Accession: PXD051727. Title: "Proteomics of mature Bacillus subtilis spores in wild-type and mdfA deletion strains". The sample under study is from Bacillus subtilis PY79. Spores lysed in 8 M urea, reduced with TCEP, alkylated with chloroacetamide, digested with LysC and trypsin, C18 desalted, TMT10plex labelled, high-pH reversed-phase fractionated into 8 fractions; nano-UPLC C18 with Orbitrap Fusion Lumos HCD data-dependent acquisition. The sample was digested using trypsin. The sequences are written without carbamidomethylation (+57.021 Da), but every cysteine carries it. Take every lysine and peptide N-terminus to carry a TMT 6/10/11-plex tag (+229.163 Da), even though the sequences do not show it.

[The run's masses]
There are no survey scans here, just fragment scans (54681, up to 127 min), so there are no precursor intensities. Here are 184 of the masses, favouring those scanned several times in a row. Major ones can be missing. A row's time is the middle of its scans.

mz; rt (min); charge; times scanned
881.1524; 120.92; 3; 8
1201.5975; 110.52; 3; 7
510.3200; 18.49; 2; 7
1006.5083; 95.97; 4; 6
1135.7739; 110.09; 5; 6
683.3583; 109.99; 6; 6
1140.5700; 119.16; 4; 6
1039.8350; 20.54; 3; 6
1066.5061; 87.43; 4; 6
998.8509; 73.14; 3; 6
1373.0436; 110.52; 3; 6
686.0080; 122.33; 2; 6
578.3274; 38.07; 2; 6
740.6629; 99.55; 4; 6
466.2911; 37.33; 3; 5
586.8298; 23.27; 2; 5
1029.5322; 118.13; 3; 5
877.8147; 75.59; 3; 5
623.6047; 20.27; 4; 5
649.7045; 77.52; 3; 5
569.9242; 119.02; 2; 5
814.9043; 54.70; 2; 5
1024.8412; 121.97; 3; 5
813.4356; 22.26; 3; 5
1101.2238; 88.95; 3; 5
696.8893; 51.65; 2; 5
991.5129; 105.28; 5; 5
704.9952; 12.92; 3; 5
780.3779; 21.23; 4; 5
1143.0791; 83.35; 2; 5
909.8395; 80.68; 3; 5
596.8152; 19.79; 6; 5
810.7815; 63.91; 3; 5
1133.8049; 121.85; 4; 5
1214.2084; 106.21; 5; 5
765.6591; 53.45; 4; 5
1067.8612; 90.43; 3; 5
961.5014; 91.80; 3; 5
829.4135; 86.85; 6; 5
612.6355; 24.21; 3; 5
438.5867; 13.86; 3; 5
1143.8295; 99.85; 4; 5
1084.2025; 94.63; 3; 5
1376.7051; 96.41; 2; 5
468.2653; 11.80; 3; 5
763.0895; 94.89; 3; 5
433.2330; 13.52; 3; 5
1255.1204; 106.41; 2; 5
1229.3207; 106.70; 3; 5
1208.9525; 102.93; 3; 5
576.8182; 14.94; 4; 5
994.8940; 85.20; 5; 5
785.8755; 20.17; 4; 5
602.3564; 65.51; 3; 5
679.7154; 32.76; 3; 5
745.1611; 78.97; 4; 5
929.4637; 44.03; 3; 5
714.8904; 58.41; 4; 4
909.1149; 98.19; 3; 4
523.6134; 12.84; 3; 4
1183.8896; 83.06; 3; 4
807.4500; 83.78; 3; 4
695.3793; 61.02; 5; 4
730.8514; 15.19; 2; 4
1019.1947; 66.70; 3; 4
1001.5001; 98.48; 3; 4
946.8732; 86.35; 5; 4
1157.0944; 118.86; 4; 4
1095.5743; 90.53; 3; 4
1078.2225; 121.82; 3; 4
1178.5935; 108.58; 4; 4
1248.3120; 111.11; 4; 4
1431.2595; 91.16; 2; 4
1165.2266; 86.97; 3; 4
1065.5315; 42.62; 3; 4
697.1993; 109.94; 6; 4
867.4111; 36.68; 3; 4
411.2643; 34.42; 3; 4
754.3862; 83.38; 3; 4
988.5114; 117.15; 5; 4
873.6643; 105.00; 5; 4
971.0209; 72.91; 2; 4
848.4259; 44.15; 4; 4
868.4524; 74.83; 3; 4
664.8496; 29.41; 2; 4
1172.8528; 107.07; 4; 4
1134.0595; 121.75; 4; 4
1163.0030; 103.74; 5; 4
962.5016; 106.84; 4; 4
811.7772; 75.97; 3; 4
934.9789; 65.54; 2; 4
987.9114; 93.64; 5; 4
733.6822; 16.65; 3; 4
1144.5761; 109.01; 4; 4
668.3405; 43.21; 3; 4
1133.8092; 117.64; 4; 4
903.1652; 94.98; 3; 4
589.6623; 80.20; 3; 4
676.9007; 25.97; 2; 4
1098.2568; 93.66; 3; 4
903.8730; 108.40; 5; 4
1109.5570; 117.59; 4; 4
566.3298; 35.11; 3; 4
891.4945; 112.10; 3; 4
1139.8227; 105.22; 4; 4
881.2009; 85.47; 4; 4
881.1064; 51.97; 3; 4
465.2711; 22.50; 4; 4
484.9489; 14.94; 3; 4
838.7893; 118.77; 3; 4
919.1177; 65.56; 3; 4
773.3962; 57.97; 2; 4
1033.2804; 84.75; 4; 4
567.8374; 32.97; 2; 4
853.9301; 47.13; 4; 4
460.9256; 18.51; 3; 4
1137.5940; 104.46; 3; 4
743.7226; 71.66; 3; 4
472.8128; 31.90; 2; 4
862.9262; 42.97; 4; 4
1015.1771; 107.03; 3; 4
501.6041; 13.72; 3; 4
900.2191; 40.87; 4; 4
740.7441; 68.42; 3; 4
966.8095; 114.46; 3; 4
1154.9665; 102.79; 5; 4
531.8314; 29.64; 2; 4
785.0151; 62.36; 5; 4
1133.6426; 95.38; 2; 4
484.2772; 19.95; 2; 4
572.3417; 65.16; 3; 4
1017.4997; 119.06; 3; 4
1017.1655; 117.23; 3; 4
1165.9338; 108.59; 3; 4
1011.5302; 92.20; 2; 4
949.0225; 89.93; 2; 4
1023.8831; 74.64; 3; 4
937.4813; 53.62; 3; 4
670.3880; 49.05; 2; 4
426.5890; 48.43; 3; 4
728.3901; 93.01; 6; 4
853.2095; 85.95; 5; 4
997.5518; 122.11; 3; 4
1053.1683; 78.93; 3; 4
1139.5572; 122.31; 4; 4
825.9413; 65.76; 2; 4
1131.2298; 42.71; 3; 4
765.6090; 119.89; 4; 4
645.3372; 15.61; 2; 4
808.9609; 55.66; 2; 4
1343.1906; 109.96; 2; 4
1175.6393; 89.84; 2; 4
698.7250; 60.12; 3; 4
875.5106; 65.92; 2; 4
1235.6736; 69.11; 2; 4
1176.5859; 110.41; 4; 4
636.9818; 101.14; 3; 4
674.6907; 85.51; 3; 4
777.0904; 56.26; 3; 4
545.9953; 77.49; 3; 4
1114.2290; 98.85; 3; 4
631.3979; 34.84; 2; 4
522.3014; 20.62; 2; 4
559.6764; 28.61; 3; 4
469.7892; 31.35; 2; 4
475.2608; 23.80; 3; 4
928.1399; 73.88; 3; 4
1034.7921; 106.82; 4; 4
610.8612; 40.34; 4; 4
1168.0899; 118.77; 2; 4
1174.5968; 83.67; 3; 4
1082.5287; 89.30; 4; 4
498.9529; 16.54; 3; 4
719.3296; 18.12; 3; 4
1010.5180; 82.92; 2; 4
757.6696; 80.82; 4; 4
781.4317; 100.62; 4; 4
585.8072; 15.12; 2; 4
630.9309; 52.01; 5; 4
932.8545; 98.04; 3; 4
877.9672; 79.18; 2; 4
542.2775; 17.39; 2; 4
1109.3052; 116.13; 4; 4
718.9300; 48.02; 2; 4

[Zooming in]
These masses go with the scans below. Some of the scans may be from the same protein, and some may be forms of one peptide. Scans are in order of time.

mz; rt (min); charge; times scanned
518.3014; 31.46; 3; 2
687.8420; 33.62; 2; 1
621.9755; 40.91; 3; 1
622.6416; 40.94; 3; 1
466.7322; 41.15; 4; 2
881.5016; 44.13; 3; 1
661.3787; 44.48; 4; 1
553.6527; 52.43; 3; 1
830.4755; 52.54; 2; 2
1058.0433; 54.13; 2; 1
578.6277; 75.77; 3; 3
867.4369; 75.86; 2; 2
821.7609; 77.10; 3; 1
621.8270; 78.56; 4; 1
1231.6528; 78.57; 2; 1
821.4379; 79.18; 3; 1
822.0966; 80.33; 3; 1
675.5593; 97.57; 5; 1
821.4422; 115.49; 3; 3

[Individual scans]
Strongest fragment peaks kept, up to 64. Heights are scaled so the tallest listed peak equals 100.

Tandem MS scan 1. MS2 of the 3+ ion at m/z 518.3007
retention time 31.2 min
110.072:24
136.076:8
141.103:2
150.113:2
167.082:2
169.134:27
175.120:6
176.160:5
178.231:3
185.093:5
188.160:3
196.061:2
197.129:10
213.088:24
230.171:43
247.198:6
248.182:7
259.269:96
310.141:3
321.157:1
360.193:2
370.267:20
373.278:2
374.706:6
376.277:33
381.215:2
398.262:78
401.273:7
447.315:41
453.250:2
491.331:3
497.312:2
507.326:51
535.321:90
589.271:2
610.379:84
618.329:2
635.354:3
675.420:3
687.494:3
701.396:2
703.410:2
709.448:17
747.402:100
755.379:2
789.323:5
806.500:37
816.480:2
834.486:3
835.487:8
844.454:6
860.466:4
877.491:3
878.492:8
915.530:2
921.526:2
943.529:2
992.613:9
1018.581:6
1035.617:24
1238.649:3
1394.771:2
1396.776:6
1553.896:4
Sequence: PAHPDPVYAK (confidence 99%)
Assignments:
mz,ion
376.277,y1
447.315,y2
610.379,y3
709.448,y4
806.500,y5
921.526,y6
1018.581,y7
398.262,b2
535.321,b3
747.402,b5
844.454,b6
943.529,b7
370.267,a2
507.326,a3
915.530,a7
169.134,internal PV-CO
185.093,internal PD-CO
197.129,internal PV
213.088,internal PD
310.141,internal PDP
360.193,internal PVY
110.072,H immonium
136.076,Y immonium
230.171,tag ion

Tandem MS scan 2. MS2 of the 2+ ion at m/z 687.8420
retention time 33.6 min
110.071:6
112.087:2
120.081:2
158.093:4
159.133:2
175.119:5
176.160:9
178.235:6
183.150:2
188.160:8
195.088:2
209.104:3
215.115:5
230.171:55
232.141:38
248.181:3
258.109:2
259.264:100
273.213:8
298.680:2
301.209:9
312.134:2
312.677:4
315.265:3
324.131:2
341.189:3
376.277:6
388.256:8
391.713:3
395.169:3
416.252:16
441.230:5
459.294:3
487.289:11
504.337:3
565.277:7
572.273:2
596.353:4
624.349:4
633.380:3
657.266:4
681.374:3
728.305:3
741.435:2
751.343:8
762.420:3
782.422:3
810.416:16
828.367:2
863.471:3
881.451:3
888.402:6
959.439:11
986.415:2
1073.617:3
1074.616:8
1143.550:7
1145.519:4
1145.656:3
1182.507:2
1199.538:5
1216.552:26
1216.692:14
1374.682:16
Sequence: WAHGEAFDGR (confidence 99%)
Assignments:
mz,ion
175.119,y1
232.141,y2
565.277,y5
751.343,y7
888.402,y8
959.439,y9
416.252,b1
487.289,b2
624.349,b3
681.374,b4
810.416,b5
881.451,b6
441.230,b6^2
1143.550,b8
572.273,b8^2
158.093,y1-NH3
215.115,y2-NH3
388.256,a1
459.294,a2
596.353,a3
782.422,a5
1374.682,prec
258.109,internal GEA
324.131,internal HGE
395.169,internal AHGE
110.071,H immonium
112.087,R-NH3 immonium
120.081,F immonium
230.171,tag ion
Another precursor seems to contribute: APLTEEQK, charge 2, m/z 687.41; its peaks: y1 376.277, y2 504.337, y3 633.380, b5 741.435, y4 762.420, y5 863.471, y7 1073.617

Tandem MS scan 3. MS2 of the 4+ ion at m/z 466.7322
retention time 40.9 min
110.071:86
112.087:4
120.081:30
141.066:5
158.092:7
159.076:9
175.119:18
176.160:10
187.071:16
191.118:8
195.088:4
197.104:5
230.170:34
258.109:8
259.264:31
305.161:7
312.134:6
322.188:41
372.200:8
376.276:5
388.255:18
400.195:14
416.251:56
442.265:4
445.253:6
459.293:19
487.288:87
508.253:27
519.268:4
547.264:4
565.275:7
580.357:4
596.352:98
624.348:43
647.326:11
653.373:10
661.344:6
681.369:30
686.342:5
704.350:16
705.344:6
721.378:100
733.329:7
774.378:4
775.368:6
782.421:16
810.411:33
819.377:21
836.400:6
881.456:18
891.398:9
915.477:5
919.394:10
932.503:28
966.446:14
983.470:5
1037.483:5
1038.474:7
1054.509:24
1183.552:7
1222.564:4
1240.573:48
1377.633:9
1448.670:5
Compared with scan 2, the neutral mass is about 489.23 Da heavier. Shared peaks include scan 2's b1, b2, b3, b4, b5, b6 and y1. Shifted by that mass: scan 2's y2 to 721.378 (y6 here), y5 to 1054.509 (y9 here), y7 to 1240.573 (y11 here), y8 to 1377.633 (y12 here), y9 to 1448.670 (y13 here).
Sequence: WAHGEAFDGRGEFR (confidence 99%)
Assignments:
mz,ion
175.119,y1
322.188,y2
508.253,y4
721.378,y6
836.400,y7
983.470,y8
1054.509,y9
1183.552,y10
1240.573,y11
1377.633,y12
1448.670,y13
416.251,b1
487.288,b2
624.348,b3
681.369,b4
810.411,b5
881.456,b6
158.092,y1-NH3
305.161,y2-NH3
647.326,y5-NH3
704.350,y6-NH3
819.377,y7-NH3
966.446,y8-NH3
1037.483,y9-NH3
1222.564,y11-H2O
388.255,a1
459.293,a2
596.352,a3
653.373,a4
782.421,a5
159.076,internal GE-CO
187.071,internal GE
195.088,internal HG
258.109,internal GEA
400.195,internal GRGE
110.071,H immonium
112.087,R-NH3 immonium
120.081,F immonium
230.170,tag ion

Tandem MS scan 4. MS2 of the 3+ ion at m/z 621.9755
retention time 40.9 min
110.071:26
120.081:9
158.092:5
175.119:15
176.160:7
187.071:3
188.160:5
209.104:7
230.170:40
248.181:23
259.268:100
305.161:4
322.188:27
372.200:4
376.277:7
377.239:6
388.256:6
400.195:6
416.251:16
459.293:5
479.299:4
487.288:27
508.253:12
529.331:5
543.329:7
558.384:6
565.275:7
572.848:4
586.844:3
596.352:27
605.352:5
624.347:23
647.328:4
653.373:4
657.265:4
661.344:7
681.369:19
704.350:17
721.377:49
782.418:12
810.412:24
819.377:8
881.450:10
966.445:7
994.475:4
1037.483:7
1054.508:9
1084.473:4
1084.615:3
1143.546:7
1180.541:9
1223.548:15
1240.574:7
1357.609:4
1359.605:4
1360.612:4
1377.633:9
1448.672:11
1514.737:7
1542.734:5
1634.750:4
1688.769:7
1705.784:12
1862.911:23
Same neutral mass as scan 3, in a different charge state and at about the same time. Recurring here: scan 3's y1, y2, y4, y6, y9, y11, y12 and y13.
Sequence: WAHGEAFDGRGEFR (confidence 99%)
Assignments:
mz,ion
175.119,y1
322.188,y2
508.253,y4
721.377,y6
1054.508,y9
1240.574,y11
1377.633,y12
1448.672,y13
416.251,b1
487.288,b2
624.347,b3
681.369,b4
810.412,b5
881.450,b6
1143.546,b8
1542.734,b12
158.092,y1-NH3
305.161,y2-NH3
647.328,y5-NH3
704.350,y6-NH3
819.377,y7-NH3
966.445,y8-NH3
1037.483,y9-NH3
1223.548,y11-NH3
1360.612,y12-NH3
388.256,a1
459.293,a2
596.352,a3
653.373,a4
782.418,a5
1514.737,a12
187.071,internal GE
209.104,internal AH
400.195,internal GRGE
110.071,H immonium
120.081,F immonium
230.170,tag ion

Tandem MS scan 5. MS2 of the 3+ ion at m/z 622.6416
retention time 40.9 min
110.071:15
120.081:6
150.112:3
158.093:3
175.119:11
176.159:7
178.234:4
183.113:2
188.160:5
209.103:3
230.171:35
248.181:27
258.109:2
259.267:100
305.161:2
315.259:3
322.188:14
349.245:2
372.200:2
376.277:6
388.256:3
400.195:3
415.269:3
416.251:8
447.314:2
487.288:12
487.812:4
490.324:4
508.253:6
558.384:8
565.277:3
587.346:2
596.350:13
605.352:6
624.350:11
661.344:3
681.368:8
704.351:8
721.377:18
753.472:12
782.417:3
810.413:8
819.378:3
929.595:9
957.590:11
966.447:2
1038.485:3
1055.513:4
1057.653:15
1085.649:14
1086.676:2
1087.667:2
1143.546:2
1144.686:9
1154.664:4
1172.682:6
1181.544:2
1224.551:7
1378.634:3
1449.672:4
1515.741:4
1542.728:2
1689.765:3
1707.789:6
Sequence: WAHGEAFDGRGEFR at M+2 (confidence 99%)
Assignments:
mz,ion
175.119,y1
322.188,y2
508.253,y4
721.377,y6
416.251,b1
487.288,b2
624.350,b3
681.368,b4
810.413,b5
1143.546,b8
1542.728,b12
158.093,y1-NH3
305.161,y2-NH3
704.351,y6-NH3
819.378,y7-NH3
966.447,y8-NH3
388.256,a1
596.350,a3
782.417,a5
258.109,internal GEA
400.195,internal GRGE
110.071,H immonium
120.081,F immonium
230.171,tag ion

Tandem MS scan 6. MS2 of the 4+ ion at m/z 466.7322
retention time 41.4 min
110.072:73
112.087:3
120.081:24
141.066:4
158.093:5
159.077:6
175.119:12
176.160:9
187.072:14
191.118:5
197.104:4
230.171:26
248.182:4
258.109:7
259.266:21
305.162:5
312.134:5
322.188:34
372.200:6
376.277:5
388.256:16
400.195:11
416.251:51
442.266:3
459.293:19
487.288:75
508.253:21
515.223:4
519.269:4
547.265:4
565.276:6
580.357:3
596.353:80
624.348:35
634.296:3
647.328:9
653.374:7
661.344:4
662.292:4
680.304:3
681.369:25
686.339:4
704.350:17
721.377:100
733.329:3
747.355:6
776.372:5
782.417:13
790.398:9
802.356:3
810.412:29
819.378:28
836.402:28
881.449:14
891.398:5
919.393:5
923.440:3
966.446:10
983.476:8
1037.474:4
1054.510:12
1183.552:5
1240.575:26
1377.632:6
Same precursor as scan 3. Recurring here: that scan's y4, y6, y7, y8, y9, y10, y11 and y12.
Sequence: WAHGEAFDGRGEFR (confidence 99%)
Assignments:
mz,ion
175.119,y1
322.188,y2
508.253,y4
721.377,y6
836.402,y7
983.476,y8
1054.510,y9
1183.552,y10
1240.575,y11
1377.632,y12
416.251,b1
487.288,b2
624.348,b3
681.369,b4
810.412,b5
881.449,b6
158.093,y1-NH3
305.162,y2-NH3
647.328,y5-NH3
704.350,y6-NH3
819.378,y7-NH3
966.446,y8-NH3
1037.474,y9-NH3
388.256,a1
459.293,a2
596.353,a3
653.374,a4
782.417,a5
159.077,internal GE-CO
187.072,internal GE
258.109,internal GEA
400.195,internal GRGE
110.072,H immonium
112.087,R-NH3 immonium
120.081,F immonium
230.171,tag ion

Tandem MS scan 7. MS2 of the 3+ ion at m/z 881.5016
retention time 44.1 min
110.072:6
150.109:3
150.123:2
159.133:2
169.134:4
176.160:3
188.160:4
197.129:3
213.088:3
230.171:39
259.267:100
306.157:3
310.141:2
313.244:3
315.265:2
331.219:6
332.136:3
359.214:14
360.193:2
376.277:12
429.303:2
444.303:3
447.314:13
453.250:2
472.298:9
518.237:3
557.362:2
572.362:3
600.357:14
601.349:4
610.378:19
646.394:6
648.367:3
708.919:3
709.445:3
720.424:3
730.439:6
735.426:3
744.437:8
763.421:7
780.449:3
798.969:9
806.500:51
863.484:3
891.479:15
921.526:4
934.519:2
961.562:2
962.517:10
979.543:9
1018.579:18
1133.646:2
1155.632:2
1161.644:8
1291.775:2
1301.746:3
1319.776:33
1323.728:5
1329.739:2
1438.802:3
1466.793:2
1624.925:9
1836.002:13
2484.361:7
Relative to scan 1, this peptide measures about 1089.60 Da heavier. The peaks in common include that scan's y1, y2, y3, y4, y5, y6 and y7. Shifted by that mass: scan 1's b3 to 1624.925 (b10 here).
Sequence: ELQYQAKPAHPDPVYAK (confidence 99%)
Assignments:
mz,ion
376.277,y1
447.314,y2
610.378,y3
709.445,y4
806.500,y5
921.526,y6
1018.579,y7
1155.632,y8
1323.728,y10
359.214,b1
472.298,b2
600.357,b3
763.421,b4
891.479,b5
962.517,b6
1319.776,b7
708.919,b8^2
744.437,b9^2
1624.925,b10
429.303,y2-H2O
1133.646,y16-H2O^2
735.426,b9-H2O^2
331.219,a1
444.303,a2
572.362,a3
863.484,a5
934.519,a6
1291.775,a7
169.134,internal PV-CO
197.129,internal PV
213.088,internal PD
306.157,internal PAH
310.141,internal PDP
360.193,internal PVY
518.237,internal PAHPD
557.362,internal QAK
720.424,internal YQAK
110.072,H immonium
230.171,tag ion

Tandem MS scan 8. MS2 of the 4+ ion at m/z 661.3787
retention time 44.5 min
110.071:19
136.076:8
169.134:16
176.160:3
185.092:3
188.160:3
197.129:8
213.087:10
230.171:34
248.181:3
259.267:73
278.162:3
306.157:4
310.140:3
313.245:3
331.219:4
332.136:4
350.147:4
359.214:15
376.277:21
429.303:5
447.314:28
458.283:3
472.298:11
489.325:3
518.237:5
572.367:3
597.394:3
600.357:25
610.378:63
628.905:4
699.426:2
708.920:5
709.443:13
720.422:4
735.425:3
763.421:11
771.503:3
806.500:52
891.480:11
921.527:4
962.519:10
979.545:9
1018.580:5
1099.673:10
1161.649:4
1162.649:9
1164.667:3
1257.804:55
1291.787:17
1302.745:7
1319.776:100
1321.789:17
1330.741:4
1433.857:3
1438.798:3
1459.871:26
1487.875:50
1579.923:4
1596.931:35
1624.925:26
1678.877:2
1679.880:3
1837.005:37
The same neutral mass as scan 7, at another charge and at about the same time. Recurring here: that scan's b10, y1, y2, y3, y4, y5, y6 and y7.
Sequence: ELQYQAKPAHPDPVYAK (confidence 99%)
Assignments:
mz,ion
376.277,y1
447.314,y2
610.378,y3
709.443,y4
806.500,y5
921.527,y6
1018.580,y7
359.214,b1
472.298,b2
600.357,b3
763.421,b4
891.480,b5
962.519,b6
1319.776,b7
708.920,b8^2
1487.875,b9
1624.925,b10
1837.005,b12
429.303,y2-H2O
1302.745,b7-NH3
735.425,b9-H2O^2
331.219,a1
572.367,a3
1291.787,a7
1459.871,a9
1596.931,a10
169.134,internal PV-CO
185.092,internal PD-CO
197.129,internal PV
213.087,internal PD
306.157,internal PAH
310.140,internal PDP
350.147,internal HPD
518.237,internal PAHPD
597.394,internal AKPA
720.422,internal YQAK
110.071,H immonium
136.076,Y immonium
230.171,tag ion

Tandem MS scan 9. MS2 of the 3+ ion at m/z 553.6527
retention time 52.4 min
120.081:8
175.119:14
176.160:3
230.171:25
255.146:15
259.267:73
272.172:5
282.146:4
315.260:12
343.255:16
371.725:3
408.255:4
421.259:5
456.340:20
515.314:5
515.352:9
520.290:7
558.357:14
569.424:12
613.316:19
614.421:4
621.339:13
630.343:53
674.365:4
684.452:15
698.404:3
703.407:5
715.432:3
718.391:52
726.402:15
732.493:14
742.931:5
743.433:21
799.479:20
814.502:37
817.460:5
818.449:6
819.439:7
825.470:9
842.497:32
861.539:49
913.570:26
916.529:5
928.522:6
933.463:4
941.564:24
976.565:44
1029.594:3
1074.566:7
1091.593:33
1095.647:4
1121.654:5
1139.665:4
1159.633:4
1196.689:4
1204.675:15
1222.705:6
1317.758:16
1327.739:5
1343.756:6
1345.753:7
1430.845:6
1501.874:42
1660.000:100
Sequence: ERDIVVPTTFPR (confidence 98%)
Assignments:
mz,ion
175.119,y1
272.172,y2
520.290,y4
621.339,y5
718.391,y6
817.460,y7
916.529,y8
515.314,b2
630.343,b3
743.433,b4
842.497,b5
941.564,b6
1139.665,b8
255.146,y2-NH3
613.316,b3-NH3
726.402,b4-NH3
825.470,b5-NH3
1121.654,b8-H2O
1222.705,b9-H2O
715.432,a4
814.502,a5
913.570,a6
120.081,F immonium
230.171,tag ion

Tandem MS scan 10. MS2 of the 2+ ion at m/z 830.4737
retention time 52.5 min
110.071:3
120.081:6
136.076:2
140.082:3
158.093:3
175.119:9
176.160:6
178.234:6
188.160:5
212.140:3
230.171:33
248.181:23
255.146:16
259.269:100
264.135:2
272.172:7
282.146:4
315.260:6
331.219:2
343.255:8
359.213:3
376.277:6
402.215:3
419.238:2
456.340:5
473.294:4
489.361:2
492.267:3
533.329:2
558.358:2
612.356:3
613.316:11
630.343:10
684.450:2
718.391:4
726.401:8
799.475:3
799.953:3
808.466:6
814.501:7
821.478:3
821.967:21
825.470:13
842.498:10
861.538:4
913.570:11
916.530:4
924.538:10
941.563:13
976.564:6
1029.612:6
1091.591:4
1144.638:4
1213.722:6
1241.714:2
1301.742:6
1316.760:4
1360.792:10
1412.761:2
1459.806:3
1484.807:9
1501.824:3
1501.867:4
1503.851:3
Sequence: ERDIVVPTTFPR at M+1 (confidence 99%)
Assignments:
mz,ion
175.119,y1
272.172,y2
419.238,y3
718.391,y6
916.530,y8
1029.612,y9
1144.638,y10
359.213,b1
630.343,b3
842.498,b5
941.563,b6
158.093,y1-NH3
255.146,y2-NH3
402.215,y3-NH3
613.316,b3-NH3
726.401,b4-NH3
825.470,b5-NH3
924.538,b6-NH3
331.219,a1
814.501,a5
913.570,a6
120.081,F immonium
230.171,tag ion

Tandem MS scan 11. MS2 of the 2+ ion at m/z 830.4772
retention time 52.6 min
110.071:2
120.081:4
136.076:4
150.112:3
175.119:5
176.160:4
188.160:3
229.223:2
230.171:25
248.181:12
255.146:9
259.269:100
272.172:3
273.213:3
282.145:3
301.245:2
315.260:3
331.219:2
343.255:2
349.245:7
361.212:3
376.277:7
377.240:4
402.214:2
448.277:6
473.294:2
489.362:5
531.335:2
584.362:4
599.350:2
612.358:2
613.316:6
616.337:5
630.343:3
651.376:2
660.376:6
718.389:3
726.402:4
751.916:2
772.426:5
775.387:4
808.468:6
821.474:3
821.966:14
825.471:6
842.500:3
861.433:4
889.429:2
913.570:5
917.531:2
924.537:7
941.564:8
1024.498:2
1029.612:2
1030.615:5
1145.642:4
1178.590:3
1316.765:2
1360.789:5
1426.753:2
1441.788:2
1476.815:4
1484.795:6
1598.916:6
Sequence: ERDIVVPTTFPR at M+1 (confidence 85%)
Assignments:
mz,ion
175.119,y1
272.172,y2
718.389,y6
1029.612,y9
630.343,b3
842.500,b5
941.564,b6
255.146,y2-NH3
402.214,y3-NH3
613.316,b3-NH3
726.402,b4-NH3
825.471,b5-NH3
924.537,b6-NH3
331.219,a1
913.570,a6
120.081,F immonium
230.171,tag ion
1030.615,y9+i

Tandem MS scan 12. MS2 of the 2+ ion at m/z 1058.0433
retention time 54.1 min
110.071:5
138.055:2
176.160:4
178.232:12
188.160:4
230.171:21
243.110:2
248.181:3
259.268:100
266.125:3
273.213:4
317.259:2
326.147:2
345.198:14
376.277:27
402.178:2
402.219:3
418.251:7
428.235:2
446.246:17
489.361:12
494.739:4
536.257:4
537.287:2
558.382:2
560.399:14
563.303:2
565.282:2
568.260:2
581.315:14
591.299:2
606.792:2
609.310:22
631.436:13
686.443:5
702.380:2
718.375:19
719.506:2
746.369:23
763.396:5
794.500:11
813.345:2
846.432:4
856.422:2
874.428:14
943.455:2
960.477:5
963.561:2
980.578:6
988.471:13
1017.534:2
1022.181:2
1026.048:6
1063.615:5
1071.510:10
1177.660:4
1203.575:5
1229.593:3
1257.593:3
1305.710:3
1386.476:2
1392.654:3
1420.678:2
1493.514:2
Sequence: DTYHQNM(ox)WYAAIK (confidence 99%)
Assignments:
mz,ion
376.277,y1
489.361,y2
560.399,y3
631.436,y4
794.500,y5
980.578,y6
345.198,b1
446.246,b2
609.310,b3
746.369,b4
874.428,b5
988.471,b6
494.739,b6^2
568.260,b7^2
963.561,y6-NH3
1063.615,y7-CH4SO
1177.660,y8-CH4SO
1305.710,y9-CH4SO
428.235,b2-H2O
591.299,b3-H2O
856.422,b5-H2O
1071.510,b7-CH4SO
1257.593,b8-CH4SO
418.251,a2
581.315,a3
718.375,a4
846.432,a5
960.477,a6
1026.048,prec-CH4SO^2
243.110,internal QN
266.125,internal HQ
402.178,internal TYH
110.071,H immonium
230.171,tag ion

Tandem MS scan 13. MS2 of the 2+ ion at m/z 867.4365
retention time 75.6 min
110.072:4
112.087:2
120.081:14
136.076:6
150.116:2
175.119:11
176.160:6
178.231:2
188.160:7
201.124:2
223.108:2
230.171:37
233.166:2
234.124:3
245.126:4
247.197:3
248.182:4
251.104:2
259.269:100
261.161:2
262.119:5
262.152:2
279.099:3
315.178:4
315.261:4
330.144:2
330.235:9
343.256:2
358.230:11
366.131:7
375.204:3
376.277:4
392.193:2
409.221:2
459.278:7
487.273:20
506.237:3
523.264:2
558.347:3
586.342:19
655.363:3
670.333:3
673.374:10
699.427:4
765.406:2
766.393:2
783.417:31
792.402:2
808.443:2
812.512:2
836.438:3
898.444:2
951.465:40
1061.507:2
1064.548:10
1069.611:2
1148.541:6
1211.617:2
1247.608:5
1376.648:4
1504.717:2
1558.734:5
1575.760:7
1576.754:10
Sequence: QEVSYDLFNFSR (confidence 99%)
Assignments:
mz,ion
175.119,y1
262.152,y2
409.221,y3
523.264,y4
670.333,y5
783.417,y6
898.444,y7
1061.507,y8
1148.541,y9
1247.608,y10
1376.648,y11
358.230,b1
487.273,b2
586.342,b3
673.374,b4
836.438,b5
951.465,b6
1064.548,b7
1211.617,b8
245.126,y2-NH3
392.193,y3-NH3
506.237,y4-NH3
765.406,y6-H2O
766.393,y6-NH3
655.363,b4-H2O
330.235,a1
459.278,a2
558.347,a3
808.443,a5
223.108,internal SY-CO
233.166,internal LF-CO
234.124,internal FN-CO
251.104,internal SY
261.161,internal LF
262.119,internal FN
279.099,internal YD
366.131,internal SYD
375.204,internal LFN
112.087,R-NH3 immonium
120.081,F immonium
136.076,Y immonium
230.171,tag ion

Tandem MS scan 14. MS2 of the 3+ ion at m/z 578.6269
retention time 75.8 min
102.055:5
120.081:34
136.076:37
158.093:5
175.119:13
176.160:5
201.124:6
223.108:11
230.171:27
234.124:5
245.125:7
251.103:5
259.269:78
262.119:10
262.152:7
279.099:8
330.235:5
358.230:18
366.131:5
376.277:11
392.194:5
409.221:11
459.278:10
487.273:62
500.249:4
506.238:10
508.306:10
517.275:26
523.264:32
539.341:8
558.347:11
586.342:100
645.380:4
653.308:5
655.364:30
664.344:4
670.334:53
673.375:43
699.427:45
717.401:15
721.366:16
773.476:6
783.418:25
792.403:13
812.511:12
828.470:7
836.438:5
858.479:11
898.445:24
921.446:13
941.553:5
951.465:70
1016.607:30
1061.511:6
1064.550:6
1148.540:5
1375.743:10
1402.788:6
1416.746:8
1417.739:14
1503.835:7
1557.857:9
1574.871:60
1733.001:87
The same neutral mass as scan 13, in a different charge state and at about the same time. Recurring here: that scan's y2, y3, y4, y5, y6, y7, y8 and y9.
Sequence: QEVSYDLFNFSR (confidence 99%)
Assignments:
mz,ion
175.119,y1
262.152,y2
409.221,y3
523.264,y4
670.334,y5
783.418,y6
898.445,y7
1061.511,y8
1148.540,y9
358.230,b1
487.273,b2
586.342,b3
673.375,b4
836.438,b5
951.465,b6
1064.550,b7
158.093,y1-NH3
245.125,y2-NH3
392.194,y3-NH3
506.238,y4-NH3
653.308,y5-NH3
655.364,b4-H2O
330.235,a1
459.278,a2
558.347,a3
645.380,a4
223.108,internal SY-CO
234.124,internal FN-CO
251.103,internal SY
262.119,internal FN
279.099,internal YD
366.131,internal SYD
102.055,E immonium
120.081,F immonium
136.076,Y immonium
230.171,tag ion

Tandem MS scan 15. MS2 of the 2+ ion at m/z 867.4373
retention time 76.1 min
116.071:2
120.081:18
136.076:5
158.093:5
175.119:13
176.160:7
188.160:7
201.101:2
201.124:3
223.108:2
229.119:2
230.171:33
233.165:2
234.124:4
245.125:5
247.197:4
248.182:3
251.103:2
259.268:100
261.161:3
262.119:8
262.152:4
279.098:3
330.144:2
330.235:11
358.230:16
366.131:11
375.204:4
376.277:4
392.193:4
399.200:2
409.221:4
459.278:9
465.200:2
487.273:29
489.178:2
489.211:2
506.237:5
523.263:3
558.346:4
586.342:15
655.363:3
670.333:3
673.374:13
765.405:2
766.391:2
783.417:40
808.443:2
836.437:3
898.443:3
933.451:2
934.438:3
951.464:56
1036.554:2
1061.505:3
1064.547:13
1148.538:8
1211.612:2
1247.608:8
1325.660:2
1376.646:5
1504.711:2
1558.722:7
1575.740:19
Same neutral mass as scan 14, in a different charge state and at about the same time. Recurring here: scan 14's y2, y3, y4, y5, y6, y7, y8 and y9.
Sequence: QEVSYDLFNFSR (confidence 99%)
Assignments:
mz,ion
175.119,y1
262.152,y2
409.221,y3
523.263,y4
670.333,y5
783.417,y6
898.443,y7
1061.505,y8
1148.538,y9
1247.608,y10
1376.646,y11
358.230,b1
487.273,b2
586.342,b3
673.374,b4
836.437,b5
951.464,b6
1064.547,b7
1211.612,b8
1325.660,b9
158.093,y1-NH3
245.125,y2-NH3
392.193,y3-NH3
506.237,y4-NH3
765.405,y6-H2O
766.391,y6-NH3
655.363,b4-H2O
933.451,b6-H2O
934.438,b6-NH3
330.235,a1
459.278,a2
558.346,a3
808.443,a5
1036.554,a7
201.124,internal EV-CO
223.108,internal SY-CO
229.119,internal EV
233.165,internal LF-CO
234.124,internal FN-CO
251.103,internal SY
261.161,internal LF
262.119,internal FN
279.098,internal YD
366.131,internal SYD
375.204,internal LFN
465.200,internal VSYD
120.081,F immonium
136.076,Y immonium
230.171,tag ion

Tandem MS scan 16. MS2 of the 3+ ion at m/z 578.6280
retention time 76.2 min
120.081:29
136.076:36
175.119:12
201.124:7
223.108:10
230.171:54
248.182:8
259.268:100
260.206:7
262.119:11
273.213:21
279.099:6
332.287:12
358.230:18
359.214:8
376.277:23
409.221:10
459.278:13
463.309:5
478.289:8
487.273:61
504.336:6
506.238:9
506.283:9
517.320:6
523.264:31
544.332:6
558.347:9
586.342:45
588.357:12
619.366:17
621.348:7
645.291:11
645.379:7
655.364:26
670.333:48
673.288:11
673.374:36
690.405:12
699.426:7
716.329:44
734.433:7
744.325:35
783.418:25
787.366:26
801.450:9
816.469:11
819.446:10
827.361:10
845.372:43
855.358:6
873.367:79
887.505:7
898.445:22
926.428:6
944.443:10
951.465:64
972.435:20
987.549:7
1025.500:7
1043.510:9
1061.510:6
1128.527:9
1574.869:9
The same neutral mass as scan 15, at another charge and at about the same time. Recurring here: that scan's b6, y1, y3, y4, y5, y6, y7 and y8.
Sequence: QEVSYDLFNFSR (confidence 99%)
Assignments:
mz,ion
175.119,y1
409.221,y3
523.264,y4
670.333,y5
783.418,y6
898.445,y7
1061.510,y8
358.230,b1
487.273,b2
586.342,b3
673.374,b4
951.465,b6
506.238,y4-NH3
655.364,b4-H2O
459.278,a2
558.347,a3
645.379,a4
262.119,internal FN
279.099,internal YD
120.081,F immonium
136.076,Y immonium
230.171,tag ion

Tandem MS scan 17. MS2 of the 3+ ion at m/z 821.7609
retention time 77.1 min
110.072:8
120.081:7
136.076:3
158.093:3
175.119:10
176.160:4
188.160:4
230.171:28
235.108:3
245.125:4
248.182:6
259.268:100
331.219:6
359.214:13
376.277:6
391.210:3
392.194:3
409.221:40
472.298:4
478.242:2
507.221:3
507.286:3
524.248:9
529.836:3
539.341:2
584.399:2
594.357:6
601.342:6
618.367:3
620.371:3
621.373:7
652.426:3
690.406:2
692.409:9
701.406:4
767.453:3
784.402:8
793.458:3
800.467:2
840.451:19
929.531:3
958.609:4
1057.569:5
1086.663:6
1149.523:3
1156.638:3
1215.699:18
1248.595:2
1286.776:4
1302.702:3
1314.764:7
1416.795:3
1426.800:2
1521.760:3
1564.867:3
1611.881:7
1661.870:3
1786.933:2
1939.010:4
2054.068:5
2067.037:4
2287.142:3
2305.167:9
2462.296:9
Sequence: ELEKQEVSYDLFN(deam)FSR (confidence 99%)
Assignments:
mz,ion
175.119,y1
409.221,y3
524.248,y4
784.402,y6
1149.523,y9
1248.595,y10
359.214,b1
472.298,b2
601.342,b3
958.609,b4
1086.663,b5
1215.699,b6
1314.764,b7
701.406,b8^2
1564.867,b9
840.451,b10^2
158.093,y1-NH3
245.125,y2-NH3
391.210,y3-H2O
392.194,y3-NH3
507.221,y4-NH3
1661.870,b10-H2O
331.219,a1
1286.776,a7
235.108,internal FS
120.081,F immonium
136.076,Y immonium
230.171,tag ion

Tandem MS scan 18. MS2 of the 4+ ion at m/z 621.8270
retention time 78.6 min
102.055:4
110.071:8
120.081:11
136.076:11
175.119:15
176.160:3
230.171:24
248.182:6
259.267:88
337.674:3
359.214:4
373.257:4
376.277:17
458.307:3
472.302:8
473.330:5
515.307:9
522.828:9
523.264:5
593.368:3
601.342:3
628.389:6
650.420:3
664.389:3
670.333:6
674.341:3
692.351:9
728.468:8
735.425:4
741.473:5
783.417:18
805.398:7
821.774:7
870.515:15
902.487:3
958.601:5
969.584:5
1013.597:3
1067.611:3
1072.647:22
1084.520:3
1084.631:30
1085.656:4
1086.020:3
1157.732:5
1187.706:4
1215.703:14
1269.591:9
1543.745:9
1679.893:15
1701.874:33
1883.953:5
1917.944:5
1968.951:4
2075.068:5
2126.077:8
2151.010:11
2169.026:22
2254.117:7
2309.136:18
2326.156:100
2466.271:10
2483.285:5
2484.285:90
Compared with scan 17, this peptide measures about 21.02 Da heavier. Shared peaks include that scan's b1, b2, b3, b4, b6 and y1. Moved by the same mass: that scan's y10 to 1269.591.
Sequence: ELEKQEVSYDLFNFSR, carrying a sodium ion in place of a proton (+21.982 Da) at an undetermined site (confidence 90%)
Assignments:
mz,ion
175.119,y1
523.264,y4
670.333,y5
783.417,y6
1269.591,y10
1883.953,y13
2126.077,y15
359.214,b1
472.302,b2
601.342,b3
958.601,b4
1215.703,b6
1701.874,b10
1187.706,a6
2484.285,prec
102.055,E immonium
120.081,F immonium
136.076,Y immonium
230.171,tag ion

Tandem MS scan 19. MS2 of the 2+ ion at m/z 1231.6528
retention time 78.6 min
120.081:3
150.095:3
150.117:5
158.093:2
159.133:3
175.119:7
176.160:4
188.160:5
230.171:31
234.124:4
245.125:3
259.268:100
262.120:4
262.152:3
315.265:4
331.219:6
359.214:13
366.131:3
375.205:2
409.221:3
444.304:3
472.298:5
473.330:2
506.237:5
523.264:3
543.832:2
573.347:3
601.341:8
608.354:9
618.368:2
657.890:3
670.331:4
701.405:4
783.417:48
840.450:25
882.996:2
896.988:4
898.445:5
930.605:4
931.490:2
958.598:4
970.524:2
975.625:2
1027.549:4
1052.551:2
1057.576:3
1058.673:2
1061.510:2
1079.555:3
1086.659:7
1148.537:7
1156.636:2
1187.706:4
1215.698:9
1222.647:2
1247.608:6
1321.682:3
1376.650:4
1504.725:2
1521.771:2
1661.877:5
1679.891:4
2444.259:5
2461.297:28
Relative to scan 17, the neutral mass is about 0.97 Da lighter. The peaks in common include scan 17's b3, b4, b5, b6, b8^2, b10^2, y1 and y3. Shifted by that mass: scan 17's y6 to 783.417, y9 to 1148.537, y10 to 1247.608.
Sequence: ELEKQEVSYDLFNFSR (confidence 99%)
Assignments:
mz,ion
175.119,y1
262.152,y2
409.221,y3
523.264,y4
670.331,y5
783.417,y6
898.445,y7
1061.510,y8
1148.537,y9
1247.608,y10
1376.650,y11
931.490,y13^2
1052.551,y15^2
359.214,b1
472.298,b2
601.341,b3
958.598,b4
1086.659,b5
1215.698,b6
701.405,b8^2
1679.891,b10
840.450,b10^2
896.988,b11^2
970.524,b12^2
1027.549,b13^2
158.093,y1-NH3
245.125,y2-NH3
506.237,y4-NH3
1661.877,b10-H2O
331.219,a1
444.304,a2
573.347,a3
930.605,a4
1187.706,a6
1222.647,prec-H2O^2
234.124,internal FN-CO
262.120,internal FN
366.131,internal SYD
375.205,internal LFN
120.081,F immonium
230.171,tag ion

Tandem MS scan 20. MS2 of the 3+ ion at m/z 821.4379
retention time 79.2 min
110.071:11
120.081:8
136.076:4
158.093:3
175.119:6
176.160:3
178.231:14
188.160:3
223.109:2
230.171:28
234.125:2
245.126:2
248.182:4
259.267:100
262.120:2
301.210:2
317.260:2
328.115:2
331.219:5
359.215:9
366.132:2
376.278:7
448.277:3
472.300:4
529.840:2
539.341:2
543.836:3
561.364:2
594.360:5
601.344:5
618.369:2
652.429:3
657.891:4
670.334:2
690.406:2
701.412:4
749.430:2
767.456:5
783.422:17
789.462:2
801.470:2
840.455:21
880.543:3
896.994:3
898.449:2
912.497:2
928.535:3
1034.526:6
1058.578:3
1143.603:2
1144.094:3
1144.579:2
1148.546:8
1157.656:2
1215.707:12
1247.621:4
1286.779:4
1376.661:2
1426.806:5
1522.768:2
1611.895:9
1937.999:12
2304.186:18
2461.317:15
The same neutral mass as scan 19, at another charge. The peaks in common include that scan's b11^2, y1, y5, y6, y7, y9, y10 and y11.
Sequence: ELEKQEVSYDLFNFSR (confidence 99%)
Assignments:
mz,ion
175.119,y1
670.334,y5
783.422,y6
898.449,y7
1148.546,y9
1247.621,y10
1376.661,y11
359.215,b1
472.300,b2
601.344,b3
543.836,b5^2
1215.707,b6
657.891,b7^2
701.412,b8^2
840.455,b10^2
896.994,b11^2
158.093,y1-NH3
245.126,y2-NH3
331.219,a1
366.132,internal SYD
120.081,F immonium
136.076,Y immonium
230.171,tag ion

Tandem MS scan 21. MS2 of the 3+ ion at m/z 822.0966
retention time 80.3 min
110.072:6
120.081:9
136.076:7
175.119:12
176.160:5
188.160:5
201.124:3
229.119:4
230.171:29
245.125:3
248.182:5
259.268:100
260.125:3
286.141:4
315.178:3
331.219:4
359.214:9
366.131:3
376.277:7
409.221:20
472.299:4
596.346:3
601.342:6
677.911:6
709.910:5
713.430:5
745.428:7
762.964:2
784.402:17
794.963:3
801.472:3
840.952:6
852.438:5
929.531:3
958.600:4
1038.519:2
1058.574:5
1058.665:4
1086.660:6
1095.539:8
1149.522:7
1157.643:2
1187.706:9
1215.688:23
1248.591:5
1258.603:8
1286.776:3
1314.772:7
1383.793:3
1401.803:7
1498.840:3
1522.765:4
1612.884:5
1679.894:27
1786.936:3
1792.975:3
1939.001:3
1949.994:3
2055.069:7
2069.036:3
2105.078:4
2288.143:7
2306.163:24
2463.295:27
Sequence: ELEKQEVSYDLFN(deam)FSR at M+1 (confidence 90%)
Assignments:
mz,ion
175.119,y1
409.221,y3
784.402,y6
1149.522,y9
1248.591,y10
2105.078,y15
359.214,b1
472.299,b2
601.342,b3
958.600,b4
1086.660,b5
1314.772,b7
1401.803,b8
1679.894,b10
1792.975,b11
2055.069,b13
245.125,y2-NH3
1383.793,b8-H2O
331.219,a1
1058.665,a5
1286.776,a7
2463.295,prec
366.131,internal SYD
120.081,F immonium
136.076,Y immonium
230.171,tag ion

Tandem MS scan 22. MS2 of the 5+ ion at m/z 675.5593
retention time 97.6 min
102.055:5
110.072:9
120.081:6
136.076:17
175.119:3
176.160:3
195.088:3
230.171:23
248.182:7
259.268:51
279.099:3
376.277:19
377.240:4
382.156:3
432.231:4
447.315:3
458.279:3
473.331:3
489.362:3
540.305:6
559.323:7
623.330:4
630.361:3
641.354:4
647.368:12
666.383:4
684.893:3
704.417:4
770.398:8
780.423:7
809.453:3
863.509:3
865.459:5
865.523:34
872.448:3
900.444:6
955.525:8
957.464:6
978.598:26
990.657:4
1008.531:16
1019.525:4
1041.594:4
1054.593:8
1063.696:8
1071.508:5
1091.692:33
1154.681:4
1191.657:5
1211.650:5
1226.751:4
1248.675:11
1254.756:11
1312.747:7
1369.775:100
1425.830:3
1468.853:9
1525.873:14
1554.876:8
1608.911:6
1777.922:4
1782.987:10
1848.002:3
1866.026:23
Sequence: YKDLLYDVGTEEIGHVEM(ox)LATM(ox)ISR (confidence 90%)
Assignments:
mz,ion
175.119,y1
865.523,b3
978.598,b4
1091.692,b5
1254.756,b6
1369.775,b7
1468.853,b8
1525.873,b9
559.323,y5-CH4SO
630.361,y6-CH4SO
1019.525,y9-CH4SO
1608.911,b10-H2O
1063.696,a5
195.088,internal GH
279.099,internal YD
102.055,E immonium
110.072,H immonium
136.076,Y immonium
230.171,tag ion

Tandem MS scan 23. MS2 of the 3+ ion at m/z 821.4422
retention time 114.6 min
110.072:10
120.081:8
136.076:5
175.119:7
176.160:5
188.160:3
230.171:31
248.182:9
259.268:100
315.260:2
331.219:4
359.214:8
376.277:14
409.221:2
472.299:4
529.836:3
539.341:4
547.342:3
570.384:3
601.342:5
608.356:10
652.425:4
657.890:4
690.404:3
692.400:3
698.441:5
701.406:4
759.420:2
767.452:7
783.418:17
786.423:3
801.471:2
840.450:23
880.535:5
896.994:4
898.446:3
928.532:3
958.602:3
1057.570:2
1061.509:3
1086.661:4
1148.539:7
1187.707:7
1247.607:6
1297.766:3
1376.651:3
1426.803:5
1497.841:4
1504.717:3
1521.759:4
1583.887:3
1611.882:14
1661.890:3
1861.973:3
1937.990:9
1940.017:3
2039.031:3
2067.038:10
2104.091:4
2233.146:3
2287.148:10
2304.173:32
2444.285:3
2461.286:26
The same precursor as scan 20, but 35 min later. Shared peaks include that scan's b10^2, b11^2, y1, y6, y7, y9, y10 and y11.
Sequence: ELEKQEVSYDLFNFSR (confidence 90%)
Assignments:
mz,ion
175.119,y1
409.221,y3
783.418,y6
898.446,y7
1061.509,y8
1148.539,y9
1247.607,y10
1376.651,y11
1504.717,y12
1861.973,y13
2104.091,y15
359.214,b1
472.299,b2
601.342,b3
958.602,b4
1086.661,b5
608.356,b6^2
657.890,b7^2
701.406,b8^2
840.450,b10^2
896.994,b11^2
692.400,b8-H2O^2
1661.890,b10-H2O
331.219,a1
120.081,F immonium
136.076,Y immonium
230.171,tag ion

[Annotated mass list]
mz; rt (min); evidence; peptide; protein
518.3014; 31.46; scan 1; PAHPDPVYAK; yjqC
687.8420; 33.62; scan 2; WAHGEAFDGR; yjqC
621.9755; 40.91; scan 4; WAHGEAFDGRGEFR; yjqC
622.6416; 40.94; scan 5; WAHGEAFDGRGEFR at M+2; yjqC
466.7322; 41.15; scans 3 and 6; WAHGEAFDGRGEFR; yjqC
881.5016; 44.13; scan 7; ELQYQAKPAHPDPVYAK; yjqC
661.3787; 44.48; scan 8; ELQYQAKPAHPDPVYAK; yjqC
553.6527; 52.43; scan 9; ERDIVVPTTFPR; yjqC
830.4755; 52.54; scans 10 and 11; ERDIVVPTTFPR at M+1; yjqC
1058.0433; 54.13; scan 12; DTYHQNM(ox)WYAAIK; yjqC
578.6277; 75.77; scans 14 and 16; QEVSYDLFNFSR; yjqC
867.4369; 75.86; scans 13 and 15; QEVSYDLFNFSR; yjqC
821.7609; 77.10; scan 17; ELEKQEVSYDLFN(deam)FSR; yjqC
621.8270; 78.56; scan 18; ELEKQEVSYDLFNFSR and a sodium ion in place of a proton (+21.982 Da), position not fixed by the fragments; yjqC
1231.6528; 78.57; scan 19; ELEKQEVSYDLFNFSR; yjqC
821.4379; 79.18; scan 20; ELEKQEVSYDLFNFSR; yjqC
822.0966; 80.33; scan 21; ELEKQEVSYDLFN(deam)FSR at M+1; yjqC
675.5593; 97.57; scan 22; YKDLLYDVGTEEIGHVEM(ox)LATM(ox)ISR; yjqC
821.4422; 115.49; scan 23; ELEKQEVSYDLFNFSR; yjqC

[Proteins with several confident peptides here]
- Scans 1, 2, 3, 4, 5, 6, 7, 8, 9, 10, 11, 12, 13, 14, 15, 16, 17, 18, 19, 20, 21, 22 and 23: 9 peptides of Uncharacterized protein YjqC (yjqC, O34423). These scans cover residues 7-23, 55-79, 180-192, 198-225 and 234-247 of its 278 residues.